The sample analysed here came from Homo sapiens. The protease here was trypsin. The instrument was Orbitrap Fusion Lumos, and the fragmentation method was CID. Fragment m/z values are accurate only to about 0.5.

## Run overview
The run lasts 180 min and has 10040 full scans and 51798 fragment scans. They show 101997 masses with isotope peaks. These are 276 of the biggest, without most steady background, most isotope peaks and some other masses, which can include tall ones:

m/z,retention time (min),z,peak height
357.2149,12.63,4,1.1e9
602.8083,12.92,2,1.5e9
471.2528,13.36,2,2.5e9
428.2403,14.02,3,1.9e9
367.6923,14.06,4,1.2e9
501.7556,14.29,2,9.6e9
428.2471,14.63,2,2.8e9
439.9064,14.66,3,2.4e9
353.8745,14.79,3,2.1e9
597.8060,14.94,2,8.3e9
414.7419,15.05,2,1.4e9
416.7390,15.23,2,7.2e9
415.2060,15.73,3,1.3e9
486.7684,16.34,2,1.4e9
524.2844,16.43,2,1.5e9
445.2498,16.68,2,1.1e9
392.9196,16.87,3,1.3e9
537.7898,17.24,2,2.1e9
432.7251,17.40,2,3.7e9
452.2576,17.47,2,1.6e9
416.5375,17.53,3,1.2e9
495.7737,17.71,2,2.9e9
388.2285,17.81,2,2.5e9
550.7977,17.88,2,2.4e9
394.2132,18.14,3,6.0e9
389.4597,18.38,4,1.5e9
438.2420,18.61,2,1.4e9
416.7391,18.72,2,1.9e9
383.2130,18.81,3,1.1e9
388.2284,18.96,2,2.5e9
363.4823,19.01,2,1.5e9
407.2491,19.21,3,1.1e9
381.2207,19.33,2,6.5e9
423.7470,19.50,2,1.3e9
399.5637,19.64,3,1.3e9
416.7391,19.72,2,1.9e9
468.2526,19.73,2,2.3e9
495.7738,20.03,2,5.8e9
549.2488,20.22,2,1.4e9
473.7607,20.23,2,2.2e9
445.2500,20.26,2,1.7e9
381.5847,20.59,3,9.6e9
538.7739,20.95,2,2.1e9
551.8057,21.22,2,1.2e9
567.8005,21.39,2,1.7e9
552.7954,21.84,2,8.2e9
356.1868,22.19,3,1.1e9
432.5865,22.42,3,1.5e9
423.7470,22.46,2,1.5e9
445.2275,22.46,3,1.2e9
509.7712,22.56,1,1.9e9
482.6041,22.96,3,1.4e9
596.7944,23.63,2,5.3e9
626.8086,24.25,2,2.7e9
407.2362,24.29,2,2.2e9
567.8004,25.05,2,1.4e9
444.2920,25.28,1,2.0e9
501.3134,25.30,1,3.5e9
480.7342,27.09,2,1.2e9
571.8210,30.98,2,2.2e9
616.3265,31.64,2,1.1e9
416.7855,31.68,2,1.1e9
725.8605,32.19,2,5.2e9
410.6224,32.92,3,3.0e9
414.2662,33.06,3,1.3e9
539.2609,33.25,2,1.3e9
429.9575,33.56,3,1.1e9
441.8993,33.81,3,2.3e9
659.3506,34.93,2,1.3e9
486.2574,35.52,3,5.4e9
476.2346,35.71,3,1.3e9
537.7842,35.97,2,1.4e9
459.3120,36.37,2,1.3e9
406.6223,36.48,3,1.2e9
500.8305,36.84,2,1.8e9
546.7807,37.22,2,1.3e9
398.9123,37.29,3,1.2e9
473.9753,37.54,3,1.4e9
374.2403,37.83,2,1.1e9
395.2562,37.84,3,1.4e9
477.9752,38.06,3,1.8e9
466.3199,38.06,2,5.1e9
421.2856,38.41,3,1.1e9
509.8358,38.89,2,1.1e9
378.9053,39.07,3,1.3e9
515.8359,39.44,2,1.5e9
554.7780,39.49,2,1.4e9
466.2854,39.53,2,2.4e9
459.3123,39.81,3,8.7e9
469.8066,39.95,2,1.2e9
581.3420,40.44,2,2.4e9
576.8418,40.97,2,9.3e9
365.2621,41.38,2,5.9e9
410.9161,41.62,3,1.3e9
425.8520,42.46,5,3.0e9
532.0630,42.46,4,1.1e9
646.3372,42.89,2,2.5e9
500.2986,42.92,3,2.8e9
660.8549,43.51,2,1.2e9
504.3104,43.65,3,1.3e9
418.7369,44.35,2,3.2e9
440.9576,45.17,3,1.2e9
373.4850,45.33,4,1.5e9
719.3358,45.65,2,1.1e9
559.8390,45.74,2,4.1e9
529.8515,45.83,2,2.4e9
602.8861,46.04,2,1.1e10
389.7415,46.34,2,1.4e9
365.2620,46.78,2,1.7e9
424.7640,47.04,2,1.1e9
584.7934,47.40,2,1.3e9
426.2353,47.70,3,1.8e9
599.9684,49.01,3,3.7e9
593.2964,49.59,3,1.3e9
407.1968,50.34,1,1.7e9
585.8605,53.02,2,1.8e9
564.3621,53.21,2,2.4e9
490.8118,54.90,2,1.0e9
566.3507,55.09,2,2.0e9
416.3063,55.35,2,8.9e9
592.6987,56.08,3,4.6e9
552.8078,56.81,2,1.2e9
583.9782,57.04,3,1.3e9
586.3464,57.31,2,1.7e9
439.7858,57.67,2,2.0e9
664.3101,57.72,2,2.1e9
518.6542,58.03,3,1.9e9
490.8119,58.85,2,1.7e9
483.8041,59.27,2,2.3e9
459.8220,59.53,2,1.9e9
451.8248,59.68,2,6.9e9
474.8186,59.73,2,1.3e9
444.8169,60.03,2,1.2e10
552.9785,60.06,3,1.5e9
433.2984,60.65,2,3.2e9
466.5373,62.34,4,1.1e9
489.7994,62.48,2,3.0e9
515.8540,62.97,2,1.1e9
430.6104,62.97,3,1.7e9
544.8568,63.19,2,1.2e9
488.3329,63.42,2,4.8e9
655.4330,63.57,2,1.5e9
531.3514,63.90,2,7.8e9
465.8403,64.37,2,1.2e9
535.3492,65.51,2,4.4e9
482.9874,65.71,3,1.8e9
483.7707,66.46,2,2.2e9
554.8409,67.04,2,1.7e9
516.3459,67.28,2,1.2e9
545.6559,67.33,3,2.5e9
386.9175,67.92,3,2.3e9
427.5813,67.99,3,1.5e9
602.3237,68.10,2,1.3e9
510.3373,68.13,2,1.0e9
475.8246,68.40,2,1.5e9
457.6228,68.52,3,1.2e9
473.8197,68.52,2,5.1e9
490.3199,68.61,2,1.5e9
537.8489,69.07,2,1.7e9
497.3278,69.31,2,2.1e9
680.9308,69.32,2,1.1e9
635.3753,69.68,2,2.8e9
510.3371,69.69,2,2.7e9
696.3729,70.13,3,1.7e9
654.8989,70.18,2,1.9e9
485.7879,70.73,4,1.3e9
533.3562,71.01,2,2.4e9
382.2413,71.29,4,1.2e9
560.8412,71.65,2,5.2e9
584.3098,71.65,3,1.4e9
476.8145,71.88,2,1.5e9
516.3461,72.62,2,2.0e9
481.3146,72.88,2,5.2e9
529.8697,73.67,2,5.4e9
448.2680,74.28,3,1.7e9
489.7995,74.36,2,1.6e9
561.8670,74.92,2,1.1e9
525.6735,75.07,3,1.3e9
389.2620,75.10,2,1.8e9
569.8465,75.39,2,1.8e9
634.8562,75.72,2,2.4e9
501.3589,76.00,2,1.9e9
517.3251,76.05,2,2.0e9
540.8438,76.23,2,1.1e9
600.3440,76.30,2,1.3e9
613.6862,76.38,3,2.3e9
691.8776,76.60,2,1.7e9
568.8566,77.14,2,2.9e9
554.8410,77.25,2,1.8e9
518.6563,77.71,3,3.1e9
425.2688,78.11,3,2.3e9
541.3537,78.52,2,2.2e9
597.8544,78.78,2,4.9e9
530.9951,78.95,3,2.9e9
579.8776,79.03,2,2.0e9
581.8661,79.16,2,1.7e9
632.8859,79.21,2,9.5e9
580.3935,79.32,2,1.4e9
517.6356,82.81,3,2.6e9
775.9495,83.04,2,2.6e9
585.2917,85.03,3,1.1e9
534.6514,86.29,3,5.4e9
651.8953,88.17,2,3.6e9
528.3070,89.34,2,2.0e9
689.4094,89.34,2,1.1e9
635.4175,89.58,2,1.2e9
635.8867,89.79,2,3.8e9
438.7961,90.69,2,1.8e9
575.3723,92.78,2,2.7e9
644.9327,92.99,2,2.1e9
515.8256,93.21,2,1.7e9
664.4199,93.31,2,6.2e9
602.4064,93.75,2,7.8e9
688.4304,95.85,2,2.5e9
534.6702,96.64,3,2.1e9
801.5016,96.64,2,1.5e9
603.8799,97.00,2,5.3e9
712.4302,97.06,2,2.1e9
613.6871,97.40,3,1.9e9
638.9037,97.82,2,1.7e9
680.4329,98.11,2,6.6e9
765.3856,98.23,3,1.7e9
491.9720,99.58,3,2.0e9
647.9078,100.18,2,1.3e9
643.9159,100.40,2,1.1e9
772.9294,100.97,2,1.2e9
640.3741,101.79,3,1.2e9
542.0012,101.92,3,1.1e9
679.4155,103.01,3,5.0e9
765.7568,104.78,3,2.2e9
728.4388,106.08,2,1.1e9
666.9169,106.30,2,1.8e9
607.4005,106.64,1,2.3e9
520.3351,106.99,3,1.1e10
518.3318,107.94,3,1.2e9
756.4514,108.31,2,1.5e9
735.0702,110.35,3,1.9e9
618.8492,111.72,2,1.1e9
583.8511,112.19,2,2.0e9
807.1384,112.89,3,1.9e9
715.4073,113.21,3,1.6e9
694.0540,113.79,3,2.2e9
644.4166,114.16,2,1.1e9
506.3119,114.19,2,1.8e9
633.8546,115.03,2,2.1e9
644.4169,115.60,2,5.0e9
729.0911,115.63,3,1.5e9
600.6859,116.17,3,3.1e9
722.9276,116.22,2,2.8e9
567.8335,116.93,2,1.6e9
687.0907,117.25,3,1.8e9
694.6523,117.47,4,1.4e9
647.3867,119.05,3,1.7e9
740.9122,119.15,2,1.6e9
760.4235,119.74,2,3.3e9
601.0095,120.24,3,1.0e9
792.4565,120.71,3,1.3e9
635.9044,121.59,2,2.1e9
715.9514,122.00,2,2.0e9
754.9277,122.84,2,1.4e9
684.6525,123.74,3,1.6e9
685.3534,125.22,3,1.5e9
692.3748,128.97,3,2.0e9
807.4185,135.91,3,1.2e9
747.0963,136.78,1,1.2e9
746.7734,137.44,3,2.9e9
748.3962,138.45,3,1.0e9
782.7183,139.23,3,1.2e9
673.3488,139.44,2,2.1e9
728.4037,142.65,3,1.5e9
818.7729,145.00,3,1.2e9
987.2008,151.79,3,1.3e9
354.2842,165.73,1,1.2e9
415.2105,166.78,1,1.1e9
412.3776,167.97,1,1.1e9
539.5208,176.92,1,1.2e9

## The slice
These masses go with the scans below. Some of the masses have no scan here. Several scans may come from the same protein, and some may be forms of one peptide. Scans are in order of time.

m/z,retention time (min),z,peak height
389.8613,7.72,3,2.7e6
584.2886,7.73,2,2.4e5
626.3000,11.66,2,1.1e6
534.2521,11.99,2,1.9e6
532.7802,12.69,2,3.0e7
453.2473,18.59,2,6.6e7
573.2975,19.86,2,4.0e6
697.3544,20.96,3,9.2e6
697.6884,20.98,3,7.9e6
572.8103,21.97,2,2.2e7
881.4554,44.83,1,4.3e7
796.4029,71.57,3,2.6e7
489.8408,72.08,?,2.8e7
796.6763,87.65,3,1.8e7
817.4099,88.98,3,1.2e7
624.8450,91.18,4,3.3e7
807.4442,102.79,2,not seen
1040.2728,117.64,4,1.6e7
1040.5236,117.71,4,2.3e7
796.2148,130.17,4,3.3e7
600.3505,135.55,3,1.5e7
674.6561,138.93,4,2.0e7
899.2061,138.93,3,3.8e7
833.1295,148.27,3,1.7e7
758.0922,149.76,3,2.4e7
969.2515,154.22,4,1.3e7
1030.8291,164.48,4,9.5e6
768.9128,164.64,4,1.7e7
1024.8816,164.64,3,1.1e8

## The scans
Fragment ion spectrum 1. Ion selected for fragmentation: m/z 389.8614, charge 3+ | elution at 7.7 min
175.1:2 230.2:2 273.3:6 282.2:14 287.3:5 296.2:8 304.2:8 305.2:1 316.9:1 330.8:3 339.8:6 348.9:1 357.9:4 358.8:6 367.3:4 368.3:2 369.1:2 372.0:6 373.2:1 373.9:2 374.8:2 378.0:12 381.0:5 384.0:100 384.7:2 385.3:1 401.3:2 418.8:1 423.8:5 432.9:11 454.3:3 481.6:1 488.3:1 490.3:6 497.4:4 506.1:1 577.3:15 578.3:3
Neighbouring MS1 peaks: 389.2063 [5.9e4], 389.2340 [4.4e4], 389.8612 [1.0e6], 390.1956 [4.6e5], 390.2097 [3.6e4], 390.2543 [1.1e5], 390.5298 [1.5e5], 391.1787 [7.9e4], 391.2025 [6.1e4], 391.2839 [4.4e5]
Proposed sequence: [+229.1629]-HSHSGEER (confident)
Source protein: Cyclin-dependent kinase 13 (CDK13, Q14004)
Explained peaks: 296.2 [b3++]; 304.2 [y2]; 330.8 [b4-H2O++]; 339.8 [b4++]; 357.9 [y6++]; 367.3 [b1]; 384.0 [p-H2O+++]; 423.8 [b6-H2O++]; 432.9 [b6++]; 454.3 [b2]; 490.3 [y4]; 497.4 [b7++]; 577.3 [y5]; 578.3 [y5 M+1]

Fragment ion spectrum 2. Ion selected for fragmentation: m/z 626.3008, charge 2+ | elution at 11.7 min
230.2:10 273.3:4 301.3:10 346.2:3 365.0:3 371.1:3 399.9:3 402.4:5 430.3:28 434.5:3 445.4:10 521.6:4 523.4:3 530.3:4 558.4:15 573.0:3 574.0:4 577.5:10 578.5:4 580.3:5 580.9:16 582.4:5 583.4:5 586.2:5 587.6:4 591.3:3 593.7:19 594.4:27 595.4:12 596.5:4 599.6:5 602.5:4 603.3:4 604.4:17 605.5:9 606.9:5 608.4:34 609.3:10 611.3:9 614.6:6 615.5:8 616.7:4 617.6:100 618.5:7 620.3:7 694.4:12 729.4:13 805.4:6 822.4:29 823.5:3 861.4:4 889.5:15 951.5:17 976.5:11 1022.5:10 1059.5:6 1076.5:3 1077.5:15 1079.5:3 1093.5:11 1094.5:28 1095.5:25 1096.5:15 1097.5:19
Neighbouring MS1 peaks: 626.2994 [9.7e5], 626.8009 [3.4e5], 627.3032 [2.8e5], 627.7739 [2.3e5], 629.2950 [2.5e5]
Proposed sequence: [+229.1629]-AEQGNC[+57.0215]STR (confident)
Source protein: Pecanex-like protein 1 (PCNX1, Q96RV3)
Explained peaks: 273.3 [a1]; 301.3 [b1]; 346.2 [y3-NH3]; 402.4 [a2]; 430.3 [b2]; 523.4 [y4]; 530.3 [a3]; 558.4 [b3]; 615.5 [b4]; 616.7 [b4 M+1]; 617.6 [p-H2O++]; 620.3 [y5-NH3]; 694.4 [y6]; 729.4 [b5]; 805.4 [y7-NH3]; 822.4 [y7]; 823.5 [y7 M+1]; 889.5 [b6]; 951.5 [y8]; 976.5 [b7]; 1059.5 [b8-H2O]; 1077.5 [b8]

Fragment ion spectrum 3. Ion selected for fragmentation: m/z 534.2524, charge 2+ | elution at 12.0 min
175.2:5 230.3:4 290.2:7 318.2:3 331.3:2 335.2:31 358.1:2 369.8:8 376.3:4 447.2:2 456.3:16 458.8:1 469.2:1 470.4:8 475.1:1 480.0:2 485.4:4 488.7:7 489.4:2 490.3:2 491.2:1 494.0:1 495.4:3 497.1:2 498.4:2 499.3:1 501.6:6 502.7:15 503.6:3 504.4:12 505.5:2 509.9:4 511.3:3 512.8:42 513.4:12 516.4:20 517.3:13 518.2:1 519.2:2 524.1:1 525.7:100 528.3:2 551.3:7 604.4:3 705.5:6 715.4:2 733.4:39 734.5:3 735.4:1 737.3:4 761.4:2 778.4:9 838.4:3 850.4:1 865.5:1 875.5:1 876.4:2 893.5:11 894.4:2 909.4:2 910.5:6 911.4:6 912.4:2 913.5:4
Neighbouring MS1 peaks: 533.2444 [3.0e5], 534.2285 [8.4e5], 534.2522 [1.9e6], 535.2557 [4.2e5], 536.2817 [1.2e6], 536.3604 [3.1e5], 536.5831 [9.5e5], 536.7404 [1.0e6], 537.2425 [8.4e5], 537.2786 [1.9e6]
Proposed sequence: [+229.1629]-TGESEC[+57.0215]R (confident)
Source protein: Rho guanine nucleotide exchange factor 3 (ARHGEF3, Q9NR81)
Explained peaks: 175.2 [y1]; 318.2 [y2-NH3]; 335.2 [y2]; 489.4 [a3]; 517.3 [b3]; 518.2 [b3 M+1]; 525.7 [p-H2O++]; 551.3 [y4]; 604.4 [b4]; 705.5 [a5]; 715.4 [b5-H2O]; 733.4 [b5]; 734.5 [b5 M+1]; 737.3 [y6]; 893.5 [b6]; 894.4 [b6 M+1]

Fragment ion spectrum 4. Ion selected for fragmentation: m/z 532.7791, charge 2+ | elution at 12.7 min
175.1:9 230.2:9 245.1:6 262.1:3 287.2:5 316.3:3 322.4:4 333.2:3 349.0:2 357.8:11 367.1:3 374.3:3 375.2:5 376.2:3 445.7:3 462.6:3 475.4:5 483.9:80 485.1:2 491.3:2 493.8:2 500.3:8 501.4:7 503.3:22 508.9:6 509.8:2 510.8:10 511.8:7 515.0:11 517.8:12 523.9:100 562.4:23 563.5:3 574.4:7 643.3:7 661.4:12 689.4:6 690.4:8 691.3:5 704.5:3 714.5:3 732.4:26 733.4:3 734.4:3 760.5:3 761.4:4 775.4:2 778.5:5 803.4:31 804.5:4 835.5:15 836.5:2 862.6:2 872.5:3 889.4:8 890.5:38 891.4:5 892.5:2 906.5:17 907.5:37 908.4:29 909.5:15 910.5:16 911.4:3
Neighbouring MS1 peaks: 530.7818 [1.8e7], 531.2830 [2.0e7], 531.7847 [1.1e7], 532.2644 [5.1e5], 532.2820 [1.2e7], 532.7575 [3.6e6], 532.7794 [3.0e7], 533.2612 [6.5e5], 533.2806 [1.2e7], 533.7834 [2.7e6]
Proposed sequence: [+229.1629]-GSEASAASR (confident)
Source protein: Huntingtin (HTT, P42858)
Explained peaks: 175.1 [y1]; 245.1 [y2-NH3]; 262.1 [y2]; 287.2 [b1]; 316.3 [y3-NH3]; 333.2 [y3]; 374.3 [b2]; 475.4 [a3]; 491.3 [y5]; 503.3 [b3]; 523.9 [p-H2O++]; 562.4 [y6]; 563.5 [y6 M+1]; 574.4 [b4]; 643.3 [b5-H2O]; 661.4 [b5]; 714.5 [b6-H2O]; 732.4 [b6]; 733.4 [b6 M+1]; 760.5 [y8-H2O]; 761.4 [y8-NH3]; 778.5 [y8]; 803.4 [b7]; 804.5 [b7 M+1]; 872.5 [b8-H2O]; 890.5 [b8]; 891.4 [b8 M+1]

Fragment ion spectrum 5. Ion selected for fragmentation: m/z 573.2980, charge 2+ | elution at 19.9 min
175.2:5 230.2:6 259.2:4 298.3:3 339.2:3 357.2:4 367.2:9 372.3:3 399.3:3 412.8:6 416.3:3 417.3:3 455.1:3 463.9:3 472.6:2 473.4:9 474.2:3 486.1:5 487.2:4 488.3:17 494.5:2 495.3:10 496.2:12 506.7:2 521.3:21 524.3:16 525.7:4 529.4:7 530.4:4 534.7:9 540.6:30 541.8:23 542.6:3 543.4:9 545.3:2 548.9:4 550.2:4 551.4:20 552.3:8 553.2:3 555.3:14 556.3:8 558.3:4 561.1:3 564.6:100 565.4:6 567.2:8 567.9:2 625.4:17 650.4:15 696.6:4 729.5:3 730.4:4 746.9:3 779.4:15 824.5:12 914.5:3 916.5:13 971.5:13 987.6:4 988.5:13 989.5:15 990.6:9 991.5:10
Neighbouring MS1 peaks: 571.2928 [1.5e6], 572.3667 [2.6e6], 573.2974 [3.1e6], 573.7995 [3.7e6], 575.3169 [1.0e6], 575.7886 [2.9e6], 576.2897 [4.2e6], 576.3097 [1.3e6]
Proposed sequence: [+229.1629]-HEEAQFR (confident)
Source protein: Unhealthy ribosome biogenesis protein 2 homolog (URB2, Q14146)
Explained peaks: 175.2 [y1]; 339.2 [a1]; 367.2 [b1]; 496.2 [b2]; 521.3 [y4]; 564.6 [p-H2O++]; 625.4 [b3]; 650.4 [y5]; 779.4 [y6]; 824.5 [b5]; 971.5 [b6]

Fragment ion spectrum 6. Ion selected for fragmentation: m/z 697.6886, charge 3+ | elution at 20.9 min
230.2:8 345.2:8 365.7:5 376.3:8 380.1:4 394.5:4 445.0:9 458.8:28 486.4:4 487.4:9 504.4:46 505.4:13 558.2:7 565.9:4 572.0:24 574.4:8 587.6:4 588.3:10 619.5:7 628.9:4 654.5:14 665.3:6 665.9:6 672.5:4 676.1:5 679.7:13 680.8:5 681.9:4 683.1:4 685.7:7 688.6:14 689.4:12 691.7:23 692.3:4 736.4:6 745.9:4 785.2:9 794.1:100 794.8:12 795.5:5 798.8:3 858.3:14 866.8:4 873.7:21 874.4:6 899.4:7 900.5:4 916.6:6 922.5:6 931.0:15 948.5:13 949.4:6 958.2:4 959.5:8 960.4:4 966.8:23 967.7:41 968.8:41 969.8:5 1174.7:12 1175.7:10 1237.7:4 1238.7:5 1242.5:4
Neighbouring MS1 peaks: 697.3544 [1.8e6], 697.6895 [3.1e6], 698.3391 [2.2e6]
Proposed sequence: [+229.1629]-DTQRGEPEGGSQDQK[+229.1629] with an M+1 precursor (confident)
Source protein: Mediator of DNA damage checkpoint protein 1 (MDC1, Q14676)
Explained peaks: 345.2 [b1]; 376.3 [y1]; 458.8 [b6++]; 486.4 [y2-H2O]; 487.4 [y2-NH3]; 504.4 [y2]; 505.4 [y2 M+1]; 572.0 [b8++]; 574.4 [b3]; 619.5 [y3]; 628.9 [b10++]; 691.7 [p-H2O+++]; 736.4 [b12++]; 785.2 [b13-H2O++ or b13-NH3++]; 794.1 [b13++]; 858.3 [b14++]; 873.7 [y14++]; 899.4 [b6-NH3]; 900.5 [b6-NH3 M+1]; 916.6 [b6]; 948.5 [y7]; 949.4 [y7 M+1]; 1174.7 [y9]; 1175.7 [y9 M+1]

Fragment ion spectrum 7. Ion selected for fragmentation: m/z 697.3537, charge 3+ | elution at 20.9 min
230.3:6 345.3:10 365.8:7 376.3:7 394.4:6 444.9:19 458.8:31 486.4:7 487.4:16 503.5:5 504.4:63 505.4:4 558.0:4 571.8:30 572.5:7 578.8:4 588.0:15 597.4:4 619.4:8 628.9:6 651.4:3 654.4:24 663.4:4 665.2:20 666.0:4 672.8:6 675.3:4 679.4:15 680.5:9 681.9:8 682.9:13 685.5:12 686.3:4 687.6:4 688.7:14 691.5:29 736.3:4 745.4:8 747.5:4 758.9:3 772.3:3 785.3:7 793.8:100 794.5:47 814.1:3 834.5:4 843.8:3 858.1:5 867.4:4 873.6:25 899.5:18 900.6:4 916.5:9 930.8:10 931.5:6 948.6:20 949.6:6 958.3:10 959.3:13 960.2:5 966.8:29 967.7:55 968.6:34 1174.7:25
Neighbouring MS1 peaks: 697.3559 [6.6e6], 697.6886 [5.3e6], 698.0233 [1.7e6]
Proposed sequence: [+229.1629]-DTQRGEPEGGSQDQK[+229.1629] (confident)
Source protein: Mediator of DNA damage checkpoint protein 1 (MDC1, Q14676)
Explained peaks: 345.3 [b1]; 376.3 [y1]; 394.4 [b5++]; 458.8 [b6++]; 486.4 [y2-H2O]; 487.4 [y2-NH3]; 504.4 [y2]; 505.4 [y2 M+1]; 571.8 [b8++]; 588.0 [y9++]; 619.4 [y3]; 628.9 [b10++]; 691.5 [p-H2O+++]; 736.3 [b12++]; 747.5 [y4]; 758.9 [y12++]; 793.8 [b13++]; 834.5 [y5]; 858.1 [b14++]; 873.6 [y14++ or y6-H2O]; 899.5 [b6-NH3]; 900.6 [b6-NH3 M+1]; 916.5 [b6]; 931.5 [y7-NH3]; 948.6 [y7]; 949.6 [y7 M+1]; 1174.7 [y9]

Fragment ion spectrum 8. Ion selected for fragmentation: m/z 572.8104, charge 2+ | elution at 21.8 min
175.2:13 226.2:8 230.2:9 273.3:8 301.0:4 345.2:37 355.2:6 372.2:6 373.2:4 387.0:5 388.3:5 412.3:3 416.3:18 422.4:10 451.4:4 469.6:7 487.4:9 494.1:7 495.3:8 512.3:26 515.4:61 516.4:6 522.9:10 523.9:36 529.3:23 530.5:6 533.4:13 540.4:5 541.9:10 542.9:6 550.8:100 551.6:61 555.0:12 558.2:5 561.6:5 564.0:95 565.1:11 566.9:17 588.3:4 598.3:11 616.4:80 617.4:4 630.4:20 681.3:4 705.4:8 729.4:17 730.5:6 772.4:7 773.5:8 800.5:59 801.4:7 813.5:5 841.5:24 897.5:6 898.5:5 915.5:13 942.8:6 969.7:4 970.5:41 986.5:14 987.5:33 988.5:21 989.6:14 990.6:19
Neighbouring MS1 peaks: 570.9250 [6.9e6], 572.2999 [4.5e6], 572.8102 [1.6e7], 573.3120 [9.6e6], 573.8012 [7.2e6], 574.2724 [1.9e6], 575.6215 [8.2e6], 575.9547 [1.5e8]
Proposed sequence: [+229.1629]-DAVTPQER (confident)
Source protein: Cyanocobalamin reductase / alkylcobalamin dealkylase (MMACHC, Q9Y4U1)
Explained peaks: 175.2 [y1]; 345.2 [b1]; 388.3 [a2]; 416.3 [b2]; 487.4 [a3]; 512.3 [y4-NH3]; 515.4 [b3]; 516.4 [b3 M+1]; 529.3 [y4]; 530.5 [y4 M+1]; 564.0 [p-H2O++]; 598.3 [b4-H2O]; 616.4 [b4]; 617.4 [b4 M+1]; 630.4 [y5]; 729.4 [y6]; 730.5 [y6 M+1]; 800.5 [y7]; 801.4 [y7 M+1]; 813.5 [a6]; 841.5 [b6]; 970.5 [b7]

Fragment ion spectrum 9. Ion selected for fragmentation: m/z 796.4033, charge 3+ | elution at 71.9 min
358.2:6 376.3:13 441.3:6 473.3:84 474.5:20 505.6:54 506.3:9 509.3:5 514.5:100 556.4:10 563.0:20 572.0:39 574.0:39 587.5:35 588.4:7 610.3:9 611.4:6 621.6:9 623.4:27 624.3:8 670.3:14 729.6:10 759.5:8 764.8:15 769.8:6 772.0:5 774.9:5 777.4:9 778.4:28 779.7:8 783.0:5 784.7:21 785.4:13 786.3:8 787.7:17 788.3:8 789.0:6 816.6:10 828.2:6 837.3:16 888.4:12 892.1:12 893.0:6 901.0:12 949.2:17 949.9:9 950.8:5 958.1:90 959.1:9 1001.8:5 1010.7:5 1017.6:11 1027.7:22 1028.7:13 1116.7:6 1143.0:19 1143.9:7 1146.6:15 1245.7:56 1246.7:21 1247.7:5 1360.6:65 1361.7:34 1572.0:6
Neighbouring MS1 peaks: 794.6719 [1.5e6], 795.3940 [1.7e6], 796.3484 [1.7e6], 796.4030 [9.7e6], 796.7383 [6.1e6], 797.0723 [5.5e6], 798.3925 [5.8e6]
Proposed sequence: [+229.1629]-AISEEEEEVDPNTQNPK[+229.1629] (confident)
Source protein: Huntingtin (HTT, P42858)
Explained peaks: 376.3 [y1]; 473.3 [y2]; 474.5 [y2 M+1]; 509.3 [b7++]; 514.5 [y7++]; 563.0 [y8-H2O++]; 572.0 [y8++]; 574.0 [b8++]; 587.5 [y3]; 588.4 [y3 M+1]; 621.6 [y9++]; 623.4 [b9++]; 729.6 [b11++]; 759.5 [b5]; 777.4 [b12-H2O++]; 816.6 [y5]; 828.2 [b13-H2O++]; 837.3 [b13++]; 888.4 [b6]; 892.1 [b14-H2O++]; 901.0 [b14++]; 949.2 [b15-H2O++]; 958.1 [b15++]; 1010.7 [y7-NH3]; 1017.6 [b7]; 1027.7 [y7]; 1028.7 [y7 M+1]; 1146.6 [b8]; 1245.7 [b9]; 1246.7 [b9 M+1]; 1360.6 [b10]; 1361.7 [b10 M+1]; 1572.0 [b12]

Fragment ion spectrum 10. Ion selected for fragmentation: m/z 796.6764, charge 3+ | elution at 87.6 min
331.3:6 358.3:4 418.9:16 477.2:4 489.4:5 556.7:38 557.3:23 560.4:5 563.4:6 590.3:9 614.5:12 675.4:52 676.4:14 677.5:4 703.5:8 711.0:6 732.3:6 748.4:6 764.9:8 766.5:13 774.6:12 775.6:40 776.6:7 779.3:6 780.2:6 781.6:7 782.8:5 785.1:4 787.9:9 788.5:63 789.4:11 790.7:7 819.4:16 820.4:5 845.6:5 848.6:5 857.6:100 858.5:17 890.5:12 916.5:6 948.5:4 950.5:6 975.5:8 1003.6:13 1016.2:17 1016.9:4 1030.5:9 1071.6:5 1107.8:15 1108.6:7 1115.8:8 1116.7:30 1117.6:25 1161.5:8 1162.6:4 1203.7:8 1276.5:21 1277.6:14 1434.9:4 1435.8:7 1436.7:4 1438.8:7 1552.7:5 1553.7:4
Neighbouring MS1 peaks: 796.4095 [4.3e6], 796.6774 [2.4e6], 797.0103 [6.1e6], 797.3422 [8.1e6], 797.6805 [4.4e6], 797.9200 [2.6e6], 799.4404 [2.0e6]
Proposed sequence: [+229.1629]-QMADGGWGEDFESC[+57.0215]EERR (confident)
Source protein: Lanosterol synthase (LSS, P48449)
Explained peaks: 331.3 [y2]; 358.3 [b1]; 418.9 [y6++]; 489.4 [b2]; 556.7 [y8++]; 560.4 [b3]; 614.5 [y9++]; 675.4 [b4]; 676.4 [b4 M+1]; 703.5 [b11-H2O++]; 819.4 [y6-NH3]; 848.6 [y14-H2O++]; 857.6 [y14++]; 948.5 [y7-NH3]; 950.5 [y16++]; 975.5 [b7]; 1016.2 [y17++]; 1107.8 [b17++]; 1161.5 [b9]; 1162.6 [b9 M+1]; 1276.5 [b10]; 1277.6 [b10 M+1]; 1552.7 [b12]; 1553.7 [b12 M+1]

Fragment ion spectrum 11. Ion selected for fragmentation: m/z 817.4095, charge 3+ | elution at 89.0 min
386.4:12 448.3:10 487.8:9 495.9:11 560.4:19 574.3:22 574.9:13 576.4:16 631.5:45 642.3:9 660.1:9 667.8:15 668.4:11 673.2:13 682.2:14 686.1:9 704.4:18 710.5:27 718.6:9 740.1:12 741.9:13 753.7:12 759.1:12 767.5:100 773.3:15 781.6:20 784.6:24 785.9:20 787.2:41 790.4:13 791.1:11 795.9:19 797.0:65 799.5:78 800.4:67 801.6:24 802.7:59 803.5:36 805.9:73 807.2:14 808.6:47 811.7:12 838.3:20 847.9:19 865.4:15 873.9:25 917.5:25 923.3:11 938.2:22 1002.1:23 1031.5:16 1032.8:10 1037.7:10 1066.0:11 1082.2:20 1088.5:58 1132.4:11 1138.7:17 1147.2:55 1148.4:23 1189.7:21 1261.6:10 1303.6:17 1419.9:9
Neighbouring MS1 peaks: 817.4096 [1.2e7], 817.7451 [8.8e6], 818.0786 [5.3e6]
Proposed sequence: [+229.1629]-RFPWTTENTGNVNQQC[+57.0215]IR (confident)
Source protein: cGMP-specific 3',5'-cyclic phosphodiesterase (PDE5A, O76074)
Explained peaks: 386.4 [b1]; 448.3 [y3]; 574.3 [b7++]; 576.4 [y4]; 631.5 [b8++]; 682.2 [b9++]; 704.4 [y5]; 710.5 [b10++]; 767.5 [y13++ or b11++]; 799.5 [b4-NH3]; 811.7 [p-H2O+++]; 873.9 [b13++]; 917.5 [y7 or b5]; 938.2 [b14++]; 1002.1 [b15++]; 1031.5 [y8]; 1082.2 [b16++]; 1088.5 [y9]; 1138.7 [b17++]; 1189.7 [y10]; 1261.6 [b8]; 1303.6 [y11]

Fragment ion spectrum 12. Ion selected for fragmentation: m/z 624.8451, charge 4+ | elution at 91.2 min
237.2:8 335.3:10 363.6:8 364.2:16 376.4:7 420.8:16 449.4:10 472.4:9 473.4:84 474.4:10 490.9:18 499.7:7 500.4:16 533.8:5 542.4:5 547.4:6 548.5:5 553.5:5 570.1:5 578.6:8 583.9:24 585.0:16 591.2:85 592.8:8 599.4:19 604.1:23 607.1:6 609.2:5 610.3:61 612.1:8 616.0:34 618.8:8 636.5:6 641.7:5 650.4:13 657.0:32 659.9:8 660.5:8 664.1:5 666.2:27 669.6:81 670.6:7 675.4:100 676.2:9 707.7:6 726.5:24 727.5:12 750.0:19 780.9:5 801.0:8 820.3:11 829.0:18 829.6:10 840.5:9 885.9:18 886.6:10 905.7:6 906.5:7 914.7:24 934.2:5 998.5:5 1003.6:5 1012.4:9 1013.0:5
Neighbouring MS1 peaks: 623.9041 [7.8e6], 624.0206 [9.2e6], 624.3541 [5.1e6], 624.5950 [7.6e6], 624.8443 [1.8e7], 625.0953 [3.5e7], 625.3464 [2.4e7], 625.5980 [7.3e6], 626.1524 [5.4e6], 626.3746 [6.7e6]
Proposed sequence: [+229.1629]-HNMDIGTWDNK[+229.1629]GPVPK[+229.1629] (confident)
Source protein: YTH domain-containing family protein 1 (YTHDF1, Q9BYJ9)
Explained peaks: 335.3 [y4++]; 364.2 [b4++ or y5++]; 376.4 [y1]; 420.8 [b5++]; 449.4 [b6++]; 473.4 [y2]; 474.4 [y2 M+1]; 542.4 [y6++]; 583.9 [b8-H2O++]; 591.2 [b11+++ or y12+++]; 592.8 [b8++]; 599.4 [y7++]; 610.3 [b12+++]; 650.4 [b9++]; 657.0 [y8++]; 669.6 [y4]; 670.6 [y4 M+1]; 675.4 [b14+++]; 726.5 [y5]; 750.0 [y9++]; 829.0 [y11++]; 840.5 [b5]; 885.9 [y12++ or b11++]; 905.7 [b12-H2O++]; 914.7 [b12++]; 934.2 [y13-H2O++]; 998.5 [b7]; 1003.6 [b14-H2O++]

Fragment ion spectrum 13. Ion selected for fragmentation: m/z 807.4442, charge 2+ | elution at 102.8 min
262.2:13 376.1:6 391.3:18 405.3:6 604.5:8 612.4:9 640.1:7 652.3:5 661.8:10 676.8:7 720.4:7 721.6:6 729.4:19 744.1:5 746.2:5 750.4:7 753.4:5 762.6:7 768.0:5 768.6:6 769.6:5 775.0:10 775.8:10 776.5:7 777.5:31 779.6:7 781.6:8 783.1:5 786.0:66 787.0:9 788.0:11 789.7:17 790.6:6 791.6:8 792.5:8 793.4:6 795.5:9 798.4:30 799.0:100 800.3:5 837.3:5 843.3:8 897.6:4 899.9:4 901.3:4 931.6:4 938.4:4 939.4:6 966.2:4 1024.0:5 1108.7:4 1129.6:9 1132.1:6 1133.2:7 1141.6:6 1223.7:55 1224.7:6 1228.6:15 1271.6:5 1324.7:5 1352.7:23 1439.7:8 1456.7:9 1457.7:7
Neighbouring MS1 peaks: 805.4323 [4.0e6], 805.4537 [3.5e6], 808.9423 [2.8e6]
Proposed sequence: [+229.1629]-RVYSLFLDESR (confident)
Source protein: RuvB-like 2 (RUVBL2, Q9Y230)
Explained peaks: 262.2 [y2]; 391.3 [y3]; 612.4 [b8++]; 798.4 [p-H2O++]; 1108.7 [b7]; 1129.6 [y9]; 1223.7 [b8]; 1224.7 [b8 M+1]; 1228.6 [y10]; 1324.7 [a9]; 1352.7 [b9]; 1439.7 [b10]

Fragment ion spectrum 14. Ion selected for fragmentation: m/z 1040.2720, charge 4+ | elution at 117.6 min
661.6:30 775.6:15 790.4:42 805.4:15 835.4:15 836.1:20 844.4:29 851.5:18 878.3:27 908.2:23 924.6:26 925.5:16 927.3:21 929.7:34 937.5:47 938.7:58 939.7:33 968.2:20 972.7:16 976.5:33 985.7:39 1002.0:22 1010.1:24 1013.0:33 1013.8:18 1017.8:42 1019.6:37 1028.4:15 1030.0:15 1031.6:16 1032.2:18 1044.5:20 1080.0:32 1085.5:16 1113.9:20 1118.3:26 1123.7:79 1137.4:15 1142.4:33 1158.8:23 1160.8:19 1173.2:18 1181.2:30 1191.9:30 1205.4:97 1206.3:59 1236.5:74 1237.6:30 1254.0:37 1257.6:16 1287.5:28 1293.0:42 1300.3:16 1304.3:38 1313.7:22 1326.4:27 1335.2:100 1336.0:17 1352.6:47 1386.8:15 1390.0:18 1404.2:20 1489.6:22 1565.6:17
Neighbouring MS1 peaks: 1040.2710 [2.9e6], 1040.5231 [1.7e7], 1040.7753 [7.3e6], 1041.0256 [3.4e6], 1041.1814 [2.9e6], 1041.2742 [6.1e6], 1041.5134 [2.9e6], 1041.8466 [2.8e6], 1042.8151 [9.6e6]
Proposed sequence: [+229.1629]-AVWGESGELVC[+57.0215]TK[+229.1629]PIPC[+57.0215]QPTHFWNDENGNK[+229.1629] (fairly confident)
Source protein: Acetoacetyl-CoA synthetase (AACS, Q86V21)
Explained peaks: 661.6 [y4]; 790.4 [y5]; 844.4 [y12++]; 938.7 [b13++]; 1019.6 [y7]; 1142.4 [y17++]; 1158.8 [b9]; 1191.9 [y27+++]; 1205.4 [y8]; 1206.3 [y8 M+1]; 1236.5 [b18++]; 1254.0 [y28+++]; 1257.6 [b10]; 1326.4 [b20-H2O++]; 1335.2 [b20++]; 1352.6 [y9]; 1489.6 [y10]

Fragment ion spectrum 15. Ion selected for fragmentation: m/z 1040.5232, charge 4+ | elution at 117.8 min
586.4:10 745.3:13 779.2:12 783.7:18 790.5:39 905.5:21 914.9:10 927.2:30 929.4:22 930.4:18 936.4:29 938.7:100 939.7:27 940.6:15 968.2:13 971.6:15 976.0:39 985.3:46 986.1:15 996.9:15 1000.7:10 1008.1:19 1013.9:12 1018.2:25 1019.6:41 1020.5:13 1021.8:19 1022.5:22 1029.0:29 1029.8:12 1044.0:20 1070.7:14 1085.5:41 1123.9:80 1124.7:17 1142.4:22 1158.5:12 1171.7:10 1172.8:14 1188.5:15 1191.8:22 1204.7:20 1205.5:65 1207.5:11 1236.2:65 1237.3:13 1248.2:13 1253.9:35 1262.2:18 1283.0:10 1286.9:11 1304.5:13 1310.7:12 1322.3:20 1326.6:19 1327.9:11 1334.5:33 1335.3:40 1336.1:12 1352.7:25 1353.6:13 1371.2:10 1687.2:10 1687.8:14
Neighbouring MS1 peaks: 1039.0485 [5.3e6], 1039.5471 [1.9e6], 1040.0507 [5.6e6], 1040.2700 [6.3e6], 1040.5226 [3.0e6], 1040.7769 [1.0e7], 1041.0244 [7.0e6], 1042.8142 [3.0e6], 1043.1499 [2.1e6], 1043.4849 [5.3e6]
Proposed sequence: [+229.1629]-AVWGESGELVC[+57.0215]TK[+229.1629]PIPC[+57.0215]QPTHFWNDENGNK[+229.1629] with an M+1 precursor (confident)
Source protein: Acetoacetyl-CoA synthetase (AACS, Q86V21)
Explained peaks: 586.4 [b3]; 790.5 [y5]; 905.5 [y6]; 938.7 [b13++]; 985.3 [b22+++]; 1019.6 [y7]; 1020.5 [y7 M+1]; 1085.5 [b24+++]; 1142.4 [y17++]; 1158.5 [b9]; 1191.8 [y27+++]; 1205.5 [y8]; 1236.2 [b18++]; 1253.9 [y28+++]; 1286.9 [y29+++]; 1335.3 [b20++]; 1352.7 [y9]; 1353.6 [y9 M+1]; 1371.2 [y19++]; 1687.8 [y12]

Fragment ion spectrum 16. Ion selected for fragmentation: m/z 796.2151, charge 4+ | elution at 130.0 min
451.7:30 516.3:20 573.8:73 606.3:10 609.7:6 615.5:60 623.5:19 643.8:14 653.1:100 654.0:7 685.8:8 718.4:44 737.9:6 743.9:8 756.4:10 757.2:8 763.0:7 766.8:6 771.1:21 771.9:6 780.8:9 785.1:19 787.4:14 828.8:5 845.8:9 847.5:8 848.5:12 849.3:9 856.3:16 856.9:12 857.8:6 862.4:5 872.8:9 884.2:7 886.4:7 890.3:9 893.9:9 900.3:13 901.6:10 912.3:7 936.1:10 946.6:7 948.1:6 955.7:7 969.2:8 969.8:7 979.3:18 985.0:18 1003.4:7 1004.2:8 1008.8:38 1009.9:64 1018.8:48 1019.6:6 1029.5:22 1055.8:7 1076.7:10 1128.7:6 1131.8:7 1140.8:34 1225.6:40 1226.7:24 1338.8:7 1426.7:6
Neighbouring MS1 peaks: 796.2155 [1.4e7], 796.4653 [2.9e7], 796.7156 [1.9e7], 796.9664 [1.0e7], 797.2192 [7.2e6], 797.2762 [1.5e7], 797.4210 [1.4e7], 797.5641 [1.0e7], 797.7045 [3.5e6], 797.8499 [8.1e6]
Proposed sequence: [+229.1629]-SLK[+229.1629]DEDVLQK[+229.1629]LPVGTTATLYFR (confident)
Source protein: Very-long-chain enoyl-CoA reductase (TECR, Q9NZ01)
Explained peaks: 451.7 [b4++]; 516.3 [b5++]; 573.8 [b6++]; 623.5 [b7++]; 653.1 [b11+++]; 743.9 [b9++]; 787.4 [b3]; 848.5 [y13++]; 969.2 [y15++]; 979.3 [b11++]; 1018.8 [y16++]; 1029.5 [y9]; 1131.8 [y18-H2O++]; 1140.8 [y18++]; 1225.6 [y11]; 1226.7 [y11 M+1]; 1338.8 [y12]

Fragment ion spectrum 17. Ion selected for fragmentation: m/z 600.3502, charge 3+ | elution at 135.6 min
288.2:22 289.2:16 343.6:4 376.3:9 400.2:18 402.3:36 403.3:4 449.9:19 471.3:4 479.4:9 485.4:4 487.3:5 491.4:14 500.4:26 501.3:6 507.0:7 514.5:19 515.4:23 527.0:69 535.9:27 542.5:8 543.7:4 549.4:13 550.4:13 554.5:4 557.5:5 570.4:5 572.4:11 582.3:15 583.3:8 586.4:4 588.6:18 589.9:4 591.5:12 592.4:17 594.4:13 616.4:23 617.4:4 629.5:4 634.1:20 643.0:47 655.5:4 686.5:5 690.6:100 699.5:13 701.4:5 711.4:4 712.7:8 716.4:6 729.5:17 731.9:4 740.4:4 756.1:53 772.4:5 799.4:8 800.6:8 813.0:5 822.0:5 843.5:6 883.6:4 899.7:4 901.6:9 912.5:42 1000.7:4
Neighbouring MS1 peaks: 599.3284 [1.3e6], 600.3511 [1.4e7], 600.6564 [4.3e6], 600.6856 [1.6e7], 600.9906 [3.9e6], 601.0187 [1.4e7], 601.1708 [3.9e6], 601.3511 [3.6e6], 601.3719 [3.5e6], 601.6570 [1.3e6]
Proposed sequence: [+229.1629]-AC[+57.0215]PQIVTALTLLNR (confident)
Source protein: Unhealthy ribosome biogenesis protein 2 homolog (URB2, Q14146)
Explained peaks: 289.2 [y2]; 402.3 [y3]; 403.3 [y3 M+1]; 491.4 [b7-H2O++]; 500.4 [b7++]; 515.4 [y4]; 527.0 [b8-H2O++]; 535.9 [b8++]; 557.5 [y10++]; 592.4 [b9++]; 594.4 [p-H2O+++]; 616.4 [y5]; 617.4 [y5 M+1]; 634.1 [b10-H2O++]; 643.0 [b10++]; 686.5 [b4]; 690.6 [b11-H2O++]; 699.5 [b11++]; 711.4 [y6-H2O]; 729.5 [y6]; 756.1 [b12++]; 799.4 [b5]; 813.0 [b13++]; 883.6 [y8-H2O]; 901.6 [y8]; 1000.7 [y9]

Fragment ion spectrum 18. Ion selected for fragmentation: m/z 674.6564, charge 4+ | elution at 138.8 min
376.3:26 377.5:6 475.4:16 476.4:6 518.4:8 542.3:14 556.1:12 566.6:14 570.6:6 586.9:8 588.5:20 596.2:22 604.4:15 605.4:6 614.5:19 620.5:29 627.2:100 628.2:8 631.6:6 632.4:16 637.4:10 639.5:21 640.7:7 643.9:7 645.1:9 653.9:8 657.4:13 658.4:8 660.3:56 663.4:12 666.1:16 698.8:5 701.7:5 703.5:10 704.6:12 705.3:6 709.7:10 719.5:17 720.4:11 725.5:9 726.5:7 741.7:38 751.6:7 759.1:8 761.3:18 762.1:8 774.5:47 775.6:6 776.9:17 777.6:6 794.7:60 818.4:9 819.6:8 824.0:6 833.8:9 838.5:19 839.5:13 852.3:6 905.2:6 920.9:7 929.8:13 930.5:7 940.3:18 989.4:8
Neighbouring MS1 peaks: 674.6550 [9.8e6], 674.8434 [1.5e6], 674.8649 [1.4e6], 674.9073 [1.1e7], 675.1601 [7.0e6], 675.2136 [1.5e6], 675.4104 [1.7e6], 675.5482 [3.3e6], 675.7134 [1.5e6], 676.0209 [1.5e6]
Proposed sequence: [+229.1629]-PGIVELPTLEELK[+229.1629]VDEVK[+229.1629] (confident)
Source protein: NADH dehydrogenase [ubiquinone] 1 alpha subcomplex subunit 8 (NDUFA8, P51970)
Explained peaks: 376.3 [y1]; 377.5 [y1 M+1]; 475.4 [y2]; 476.4 [y2 M+1]; 588.5 [y6++]; 604.4 [y3]; 605.4 [y3 M+1]; 645.1 [y7++]; 704.6 [b11++]; 709.7 [y8++]; 719.5 [y4]; 725.5 [b5]; 818.4 [y5]; 838.5 [b6]; 839.5 [b6 M+1]; 929.8 [y12++]; 989.4 [b14++]

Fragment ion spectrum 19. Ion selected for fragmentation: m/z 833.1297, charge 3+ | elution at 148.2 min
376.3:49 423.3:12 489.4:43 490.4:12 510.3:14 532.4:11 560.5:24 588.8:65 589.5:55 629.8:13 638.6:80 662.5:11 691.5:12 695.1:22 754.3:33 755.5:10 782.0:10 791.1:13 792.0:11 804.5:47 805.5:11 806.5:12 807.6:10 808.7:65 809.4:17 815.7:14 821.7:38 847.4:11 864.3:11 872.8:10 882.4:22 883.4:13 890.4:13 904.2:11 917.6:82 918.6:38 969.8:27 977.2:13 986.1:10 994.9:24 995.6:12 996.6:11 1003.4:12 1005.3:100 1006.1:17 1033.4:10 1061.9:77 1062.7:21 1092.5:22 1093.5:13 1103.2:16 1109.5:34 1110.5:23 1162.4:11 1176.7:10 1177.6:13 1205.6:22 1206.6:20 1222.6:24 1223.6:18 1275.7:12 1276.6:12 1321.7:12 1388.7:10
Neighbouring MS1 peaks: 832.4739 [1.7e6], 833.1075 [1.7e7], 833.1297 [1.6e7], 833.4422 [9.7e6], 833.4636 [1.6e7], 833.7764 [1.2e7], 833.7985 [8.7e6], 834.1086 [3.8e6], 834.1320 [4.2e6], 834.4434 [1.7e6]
Proposed sequence: [+229.1629]-FQSLVLPYLQSDADMALK[+229.1629] (confident)
Source protein: Unhealthy ribosome biogenesis protein 2 homolog (URB2, Q14146)
Explained peaks: 376.3 [y1]; 489.4 [y2]; 490.4 [y2 M+1]; 560.5 [y3]; 589.5 [b8++]; 691.5 [y4]; 791.1 [y12++]; 804.5 [b5]; 805.5 [b5 M+1]; 806.5 [y5]; 847.4 [y13++]; 904.2 [b14++]; 917.6 [b6]; 918.6 [b6 M+1]; 969.8 [b15++]; 1005.3 [b16++]; 1061.9 [b17++]; 1177.6 [b8]

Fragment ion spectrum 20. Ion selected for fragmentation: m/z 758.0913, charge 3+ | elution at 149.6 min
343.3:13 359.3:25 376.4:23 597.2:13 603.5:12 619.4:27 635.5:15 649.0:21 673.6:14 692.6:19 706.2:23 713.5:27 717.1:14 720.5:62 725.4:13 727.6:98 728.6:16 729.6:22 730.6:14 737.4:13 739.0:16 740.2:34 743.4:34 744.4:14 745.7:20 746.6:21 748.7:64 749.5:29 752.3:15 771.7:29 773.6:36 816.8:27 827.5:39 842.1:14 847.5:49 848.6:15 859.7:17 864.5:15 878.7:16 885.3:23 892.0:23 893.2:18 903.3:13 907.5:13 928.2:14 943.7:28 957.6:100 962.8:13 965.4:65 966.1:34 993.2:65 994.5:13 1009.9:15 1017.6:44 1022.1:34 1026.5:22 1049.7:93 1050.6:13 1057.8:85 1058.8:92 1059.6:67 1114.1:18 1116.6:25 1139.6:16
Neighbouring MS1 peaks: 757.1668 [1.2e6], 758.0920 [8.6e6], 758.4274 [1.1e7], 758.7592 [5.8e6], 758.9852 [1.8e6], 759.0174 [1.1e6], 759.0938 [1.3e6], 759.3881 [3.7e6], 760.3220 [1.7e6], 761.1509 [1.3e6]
Proposed sequence: [+229.1629]-LFEEVLGVIC[+57.0215]RPAAEALR (confident)
Source protein: Unhealthy ribosome biogenesis protein 2 homolog (URB2, Q14146)
Explained peaks: 343.3 [b1]; 359.3 [y3]; 619.4 [b3]; 713.5 [y13++]; 727.6 [y7]; 728.6 [y7 M+1]; 752.3 [p-H2O+++]; 773.6 [b11++]; 827.5 [y15++]; 847.5 [b5]; 848.6 [b5 M+1]; 892.0 [y16++]; 893.2 [b14++]; 957.6 [b15++]; 965.4 [y17++]; 993.2 [b16++]; 1017.6 [b7]; 1026.5 [y9-NH3]; 1049.7 [b17++]; 1116.6 [b8]

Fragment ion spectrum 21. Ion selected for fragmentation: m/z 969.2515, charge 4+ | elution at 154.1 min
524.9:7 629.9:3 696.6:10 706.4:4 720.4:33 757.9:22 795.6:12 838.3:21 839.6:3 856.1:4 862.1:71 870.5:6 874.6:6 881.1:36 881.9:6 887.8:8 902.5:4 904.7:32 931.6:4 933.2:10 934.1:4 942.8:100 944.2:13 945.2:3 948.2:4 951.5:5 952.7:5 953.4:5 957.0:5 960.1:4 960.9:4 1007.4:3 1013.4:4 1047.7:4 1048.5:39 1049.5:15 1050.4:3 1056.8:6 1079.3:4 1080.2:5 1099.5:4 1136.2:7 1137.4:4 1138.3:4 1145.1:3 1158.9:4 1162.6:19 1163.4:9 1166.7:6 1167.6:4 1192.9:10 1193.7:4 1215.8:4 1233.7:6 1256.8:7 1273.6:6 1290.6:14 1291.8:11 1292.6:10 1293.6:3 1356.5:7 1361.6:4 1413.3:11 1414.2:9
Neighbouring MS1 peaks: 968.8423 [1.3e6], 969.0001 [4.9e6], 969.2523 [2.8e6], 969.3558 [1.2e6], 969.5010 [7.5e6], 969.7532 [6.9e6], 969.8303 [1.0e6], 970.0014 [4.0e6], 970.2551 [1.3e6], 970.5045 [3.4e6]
Proposed sequence: [+229.1629]-K[+229.1629]HSADVMSEMAQIAEALLQAGANPNMQDSK[+229.1629] with an M+1 precursor (confident)
Source protein: Rabankyrin-5 (ANKFY1, Q9P2R3)
Explained peaks: 696.6 [b15+++ or a2]; 720.4 [b16+++]; 757.9 [b17+++]; 795.6 [b18+++]; 838.3 [b19+++]; 862.1 [b20+++]; 881.1 [b21+++]; 887.8 [b12++]; 904.7 [b22+++]; 942.8 [b23+++]; 944.2 [b13++]; 951.5 [y6]; 1048.5 [y7]; 1049.5 [y7 M+1]; 1136.2 [b17++]; 1162.6 [y8]; 1163.4 [y8 M+1]; 1192.9 [b18++]; 1233.7 [y9]; 1256.8 [b19++]; 1273.6 [y10-NH3]; 1290.6 [y10]; 1361.6 [y11]; 1413.3 [b23++]

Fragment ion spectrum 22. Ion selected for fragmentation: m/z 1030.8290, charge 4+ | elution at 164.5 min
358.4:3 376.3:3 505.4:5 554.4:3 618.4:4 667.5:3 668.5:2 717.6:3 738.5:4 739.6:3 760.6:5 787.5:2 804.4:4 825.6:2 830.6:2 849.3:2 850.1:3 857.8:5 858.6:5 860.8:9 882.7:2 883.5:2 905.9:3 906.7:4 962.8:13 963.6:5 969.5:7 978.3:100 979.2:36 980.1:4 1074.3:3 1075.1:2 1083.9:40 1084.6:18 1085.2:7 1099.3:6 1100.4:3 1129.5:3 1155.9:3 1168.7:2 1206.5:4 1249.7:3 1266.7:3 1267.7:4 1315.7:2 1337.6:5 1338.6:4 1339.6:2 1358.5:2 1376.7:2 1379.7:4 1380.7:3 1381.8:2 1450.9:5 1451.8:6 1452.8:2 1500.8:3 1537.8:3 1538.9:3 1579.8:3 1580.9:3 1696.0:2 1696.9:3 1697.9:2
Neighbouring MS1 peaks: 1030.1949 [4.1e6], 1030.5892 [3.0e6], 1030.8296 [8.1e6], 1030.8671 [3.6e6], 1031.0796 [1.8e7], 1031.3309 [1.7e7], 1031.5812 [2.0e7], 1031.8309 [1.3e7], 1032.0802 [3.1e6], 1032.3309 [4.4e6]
Proposed sequence: [+229.1629]-QPVLASGPSTVLSAC[+57.0215]LLELPPSQILDTWSLVLEK[+229.1629] (confident)
Source protein: Unhealthy ribosome biogenesis protein 2 homolog (URB2, Q14146)
Explained peaks: 376.3 [y1]; 505.4 [y2]; 554.4 [b3]; 618.4 [y3]; 667.5 [b4]; 717.6 [y4]; 738.5 [b5]; 739.6 [b5 M+1]; 825.6 [b6]; 830.6 [y5]; 882.7 [b7]; 962.8 [b17++]; 978.3 [y15++]; 1083.9 [b19++]; 1099.3 [y17++]; 1155.9 [y18++]; 1249.7 [b11-NH3]; 1266.7 [b11]; 1379.7 [b12]; 1380.7 [b12 M+1]; 1537.8 [b14]; 1538.9 [b14 M+1]

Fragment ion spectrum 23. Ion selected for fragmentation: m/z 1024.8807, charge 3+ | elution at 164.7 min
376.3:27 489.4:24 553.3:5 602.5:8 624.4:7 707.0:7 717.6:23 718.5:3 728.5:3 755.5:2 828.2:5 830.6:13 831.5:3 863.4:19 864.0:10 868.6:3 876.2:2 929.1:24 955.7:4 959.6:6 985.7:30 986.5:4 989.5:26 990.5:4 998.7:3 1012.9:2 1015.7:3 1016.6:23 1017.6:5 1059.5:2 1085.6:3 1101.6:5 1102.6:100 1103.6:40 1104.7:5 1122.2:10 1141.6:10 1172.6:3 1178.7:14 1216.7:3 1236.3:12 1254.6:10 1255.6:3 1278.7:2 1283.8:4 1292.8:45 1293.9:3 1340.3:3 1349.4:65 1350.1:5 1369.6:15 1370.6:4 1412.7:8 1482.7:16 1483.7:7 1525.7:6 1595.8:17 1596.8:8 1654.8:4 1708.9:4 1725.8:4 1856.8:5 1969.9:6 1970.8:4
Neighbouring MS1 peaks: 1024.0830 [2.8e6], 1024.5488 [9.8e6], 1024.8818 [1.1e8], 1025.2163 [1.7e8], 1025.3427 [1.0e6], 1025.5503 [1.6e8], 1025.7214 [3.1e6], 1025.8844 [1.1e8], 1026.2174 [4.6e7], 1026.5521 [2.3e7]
Proposed sequence: [+229.1629]-QC[+57.0215]ENDIIPNVLEAMISGELDILK[+229.1629] (confident)
Source protein: Mitochondrial import inner membrane translocase subunit TIM44 (TIMM44, O43615)
Explained peaks: 376.3 [y1]; 489.4 [y2]; 602.5 [y3]; 717.6 [y4]; 718.5 [y4 M+1]; 828.2 [b12++]; 830.6 [y5]; 831.5 [y5 M+1]; 863.4 [b13++]; 929.1 [b14++]; 959.6 [y6]; 985.7 [b15++]; 989.5 [b6]; 990.5 [b6 M+1]; 998.7 [y7-H2O]; 1016.6 [y7]; 1017.6 [y7 M+1]; 1102.6 [b7]; 1103.6 [b7 M+1]; 1122.2 [b18++]; 1178.7 [b19++]; 1216.7 [y9]; 1236.3 [b20++]; 1278.7 [y21++]; 1283.8 [b21-H2O++]; 1292.8 [b21++]; 1340.3 [b22-H2O++]; 1349.4 [b22++]; 1412.7 [b10]; 1525.7 [b11]; 1654.8 [b12]; 1708.9 [b13-NH3]; 1725.8 [b13]; 1856.8 [b14]; 1969.9 [b15]; 1970.8 [b15 M+1]

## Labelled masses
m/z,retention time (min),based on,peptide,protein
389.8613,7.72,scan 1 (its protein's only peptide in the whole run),[+229.1629]-HSHSGEER,CDK13 (rests on one peptide)
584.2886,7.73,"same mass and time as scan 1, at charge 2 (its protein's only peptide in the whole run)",[+229.1629]-HSHSGEER,CDK13 (rests on one peptide)
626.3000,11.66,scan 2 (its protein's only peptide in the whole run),[+229.1629]-AEQGNC[+57.0215]STR,PCNX1 (rests on one peptide)
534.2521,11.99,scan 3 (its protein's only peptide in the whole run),[+229.1629]-TGESEC[+57.0215]R,ARHGEF3 (rests on one peptide)
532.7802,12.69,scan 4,[+229.1629]-GSEASAASR,HTT
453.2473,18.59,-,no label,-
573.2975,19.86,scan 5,[+229.1629]-HEEAQFR,URB2
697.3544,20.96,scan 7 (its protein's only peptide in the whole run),[+229.1629]-DTQRGEPEGGSQDQK[+229.1629],MDC1 (rests on one peptide)
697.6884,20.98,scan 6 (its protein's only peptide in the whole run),[+229.1629]-DTQRGEPEGGSQDQK[+229.1629] with an M+1 precursor,MDC1 (rests on one peptide)
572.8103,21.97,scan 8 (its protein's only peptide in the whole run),[+229.1629]-DAVTPQER,MMACHC (rests on one peptide)
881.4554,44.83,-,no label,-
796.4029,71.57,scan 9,[+229.1629]-AISEEEEEVDPNTQNPK[+229.1629],HTT
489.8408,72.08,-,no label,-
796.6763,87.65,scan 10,[+229.1629]-QMADGGWGEDFESC[+57.0215]EERR,LSS
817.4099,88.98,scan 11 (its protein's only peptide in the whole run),[+229.1629]-RFPWTTENTGNVNQQC[+57.0215]IR,PDE5A (rests on one peptide)
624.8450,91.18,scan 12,[+229.1629]-HNMDIGTWDNK[+229.1629]GPVPK[+229.1629],YTHDF1
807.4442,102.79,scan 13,[+229.1629]-RVYSLFLDESR,RUVBL2
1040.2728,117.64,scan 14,[+229.1629]-AVWGESGELVC[+57.0215]TK[+229.1629]PIPC[+57.0215]QPTHFWNDENGNK[+229.1629],AACS
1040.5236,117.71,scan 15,[+229.1629]-AVWGESGELVC[+57.0215]TK[+229.1629]PIPC[+57.0215]QPTHFWNDENGNK[+229.1629] with an M+1 precursor,AACS
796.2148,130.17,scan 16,[+229.1629]-SLK[+229.1629]DEDVLQK[+229.1629]LPVGTTATLYFR,TECR
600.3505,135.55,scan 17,[+229.1629]-AC[+57.0215]PQIVTALTLLNR,URB2
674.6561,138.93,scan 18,[+229.1629]-PGIVELPTLEELK[+229.1629]VDEVK[+229.1629],NDUFA8
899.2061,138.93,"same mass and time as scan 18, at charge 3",[+229.1629]-PGIVELPTLEELK[+229.1629]VDEVK[+229.1629],NDUFA8
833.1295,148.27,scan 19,[+229.1629]-FQSLVLPYLQSDADMALK[+229.1629],URB2
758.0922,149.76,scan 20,[+229.1629]-LFEEVLGVIC[+57.0215]RPAAEALR,URB2
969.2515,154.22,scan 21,[+229.1629]-K[+229.1629]HSADVMSEMAQIAEALLQAGANPNMQDSK[+229.1629] with an M+1 precursor,ANKFY1
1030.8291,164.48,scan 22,[+229.1629]-QPVLASGPSTVLSAC[+57.0215]LLELPPSQILDTWSLVLEK[+229.1629],URB2
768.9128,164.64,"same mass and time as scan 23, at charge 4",[+229.1629]-QC[+57.0215]ENDIIPNVLEAMISGELDILK[+229.1629],TIMM44
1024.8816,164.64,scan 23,[+229.1629]-QC[+57.0215]ENDIIPNVLEAMISGELDILK[+229.1629],TIMM44

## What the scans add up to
- Scans 4 and 9: 2 peptides of Huntingtin (HTT, P42858). These scans cover residues 1203-1211 and 2338-2354 of its 3142 residues.
- Scans 5, 17, 19, 20 and 22: 5 peptides of Unhealthy ribosome biogenesis protein 2 homolog (URB2, Q14146). These scans cover residues 382-388, 469-538 and 1293-1306 of its 1524 residues.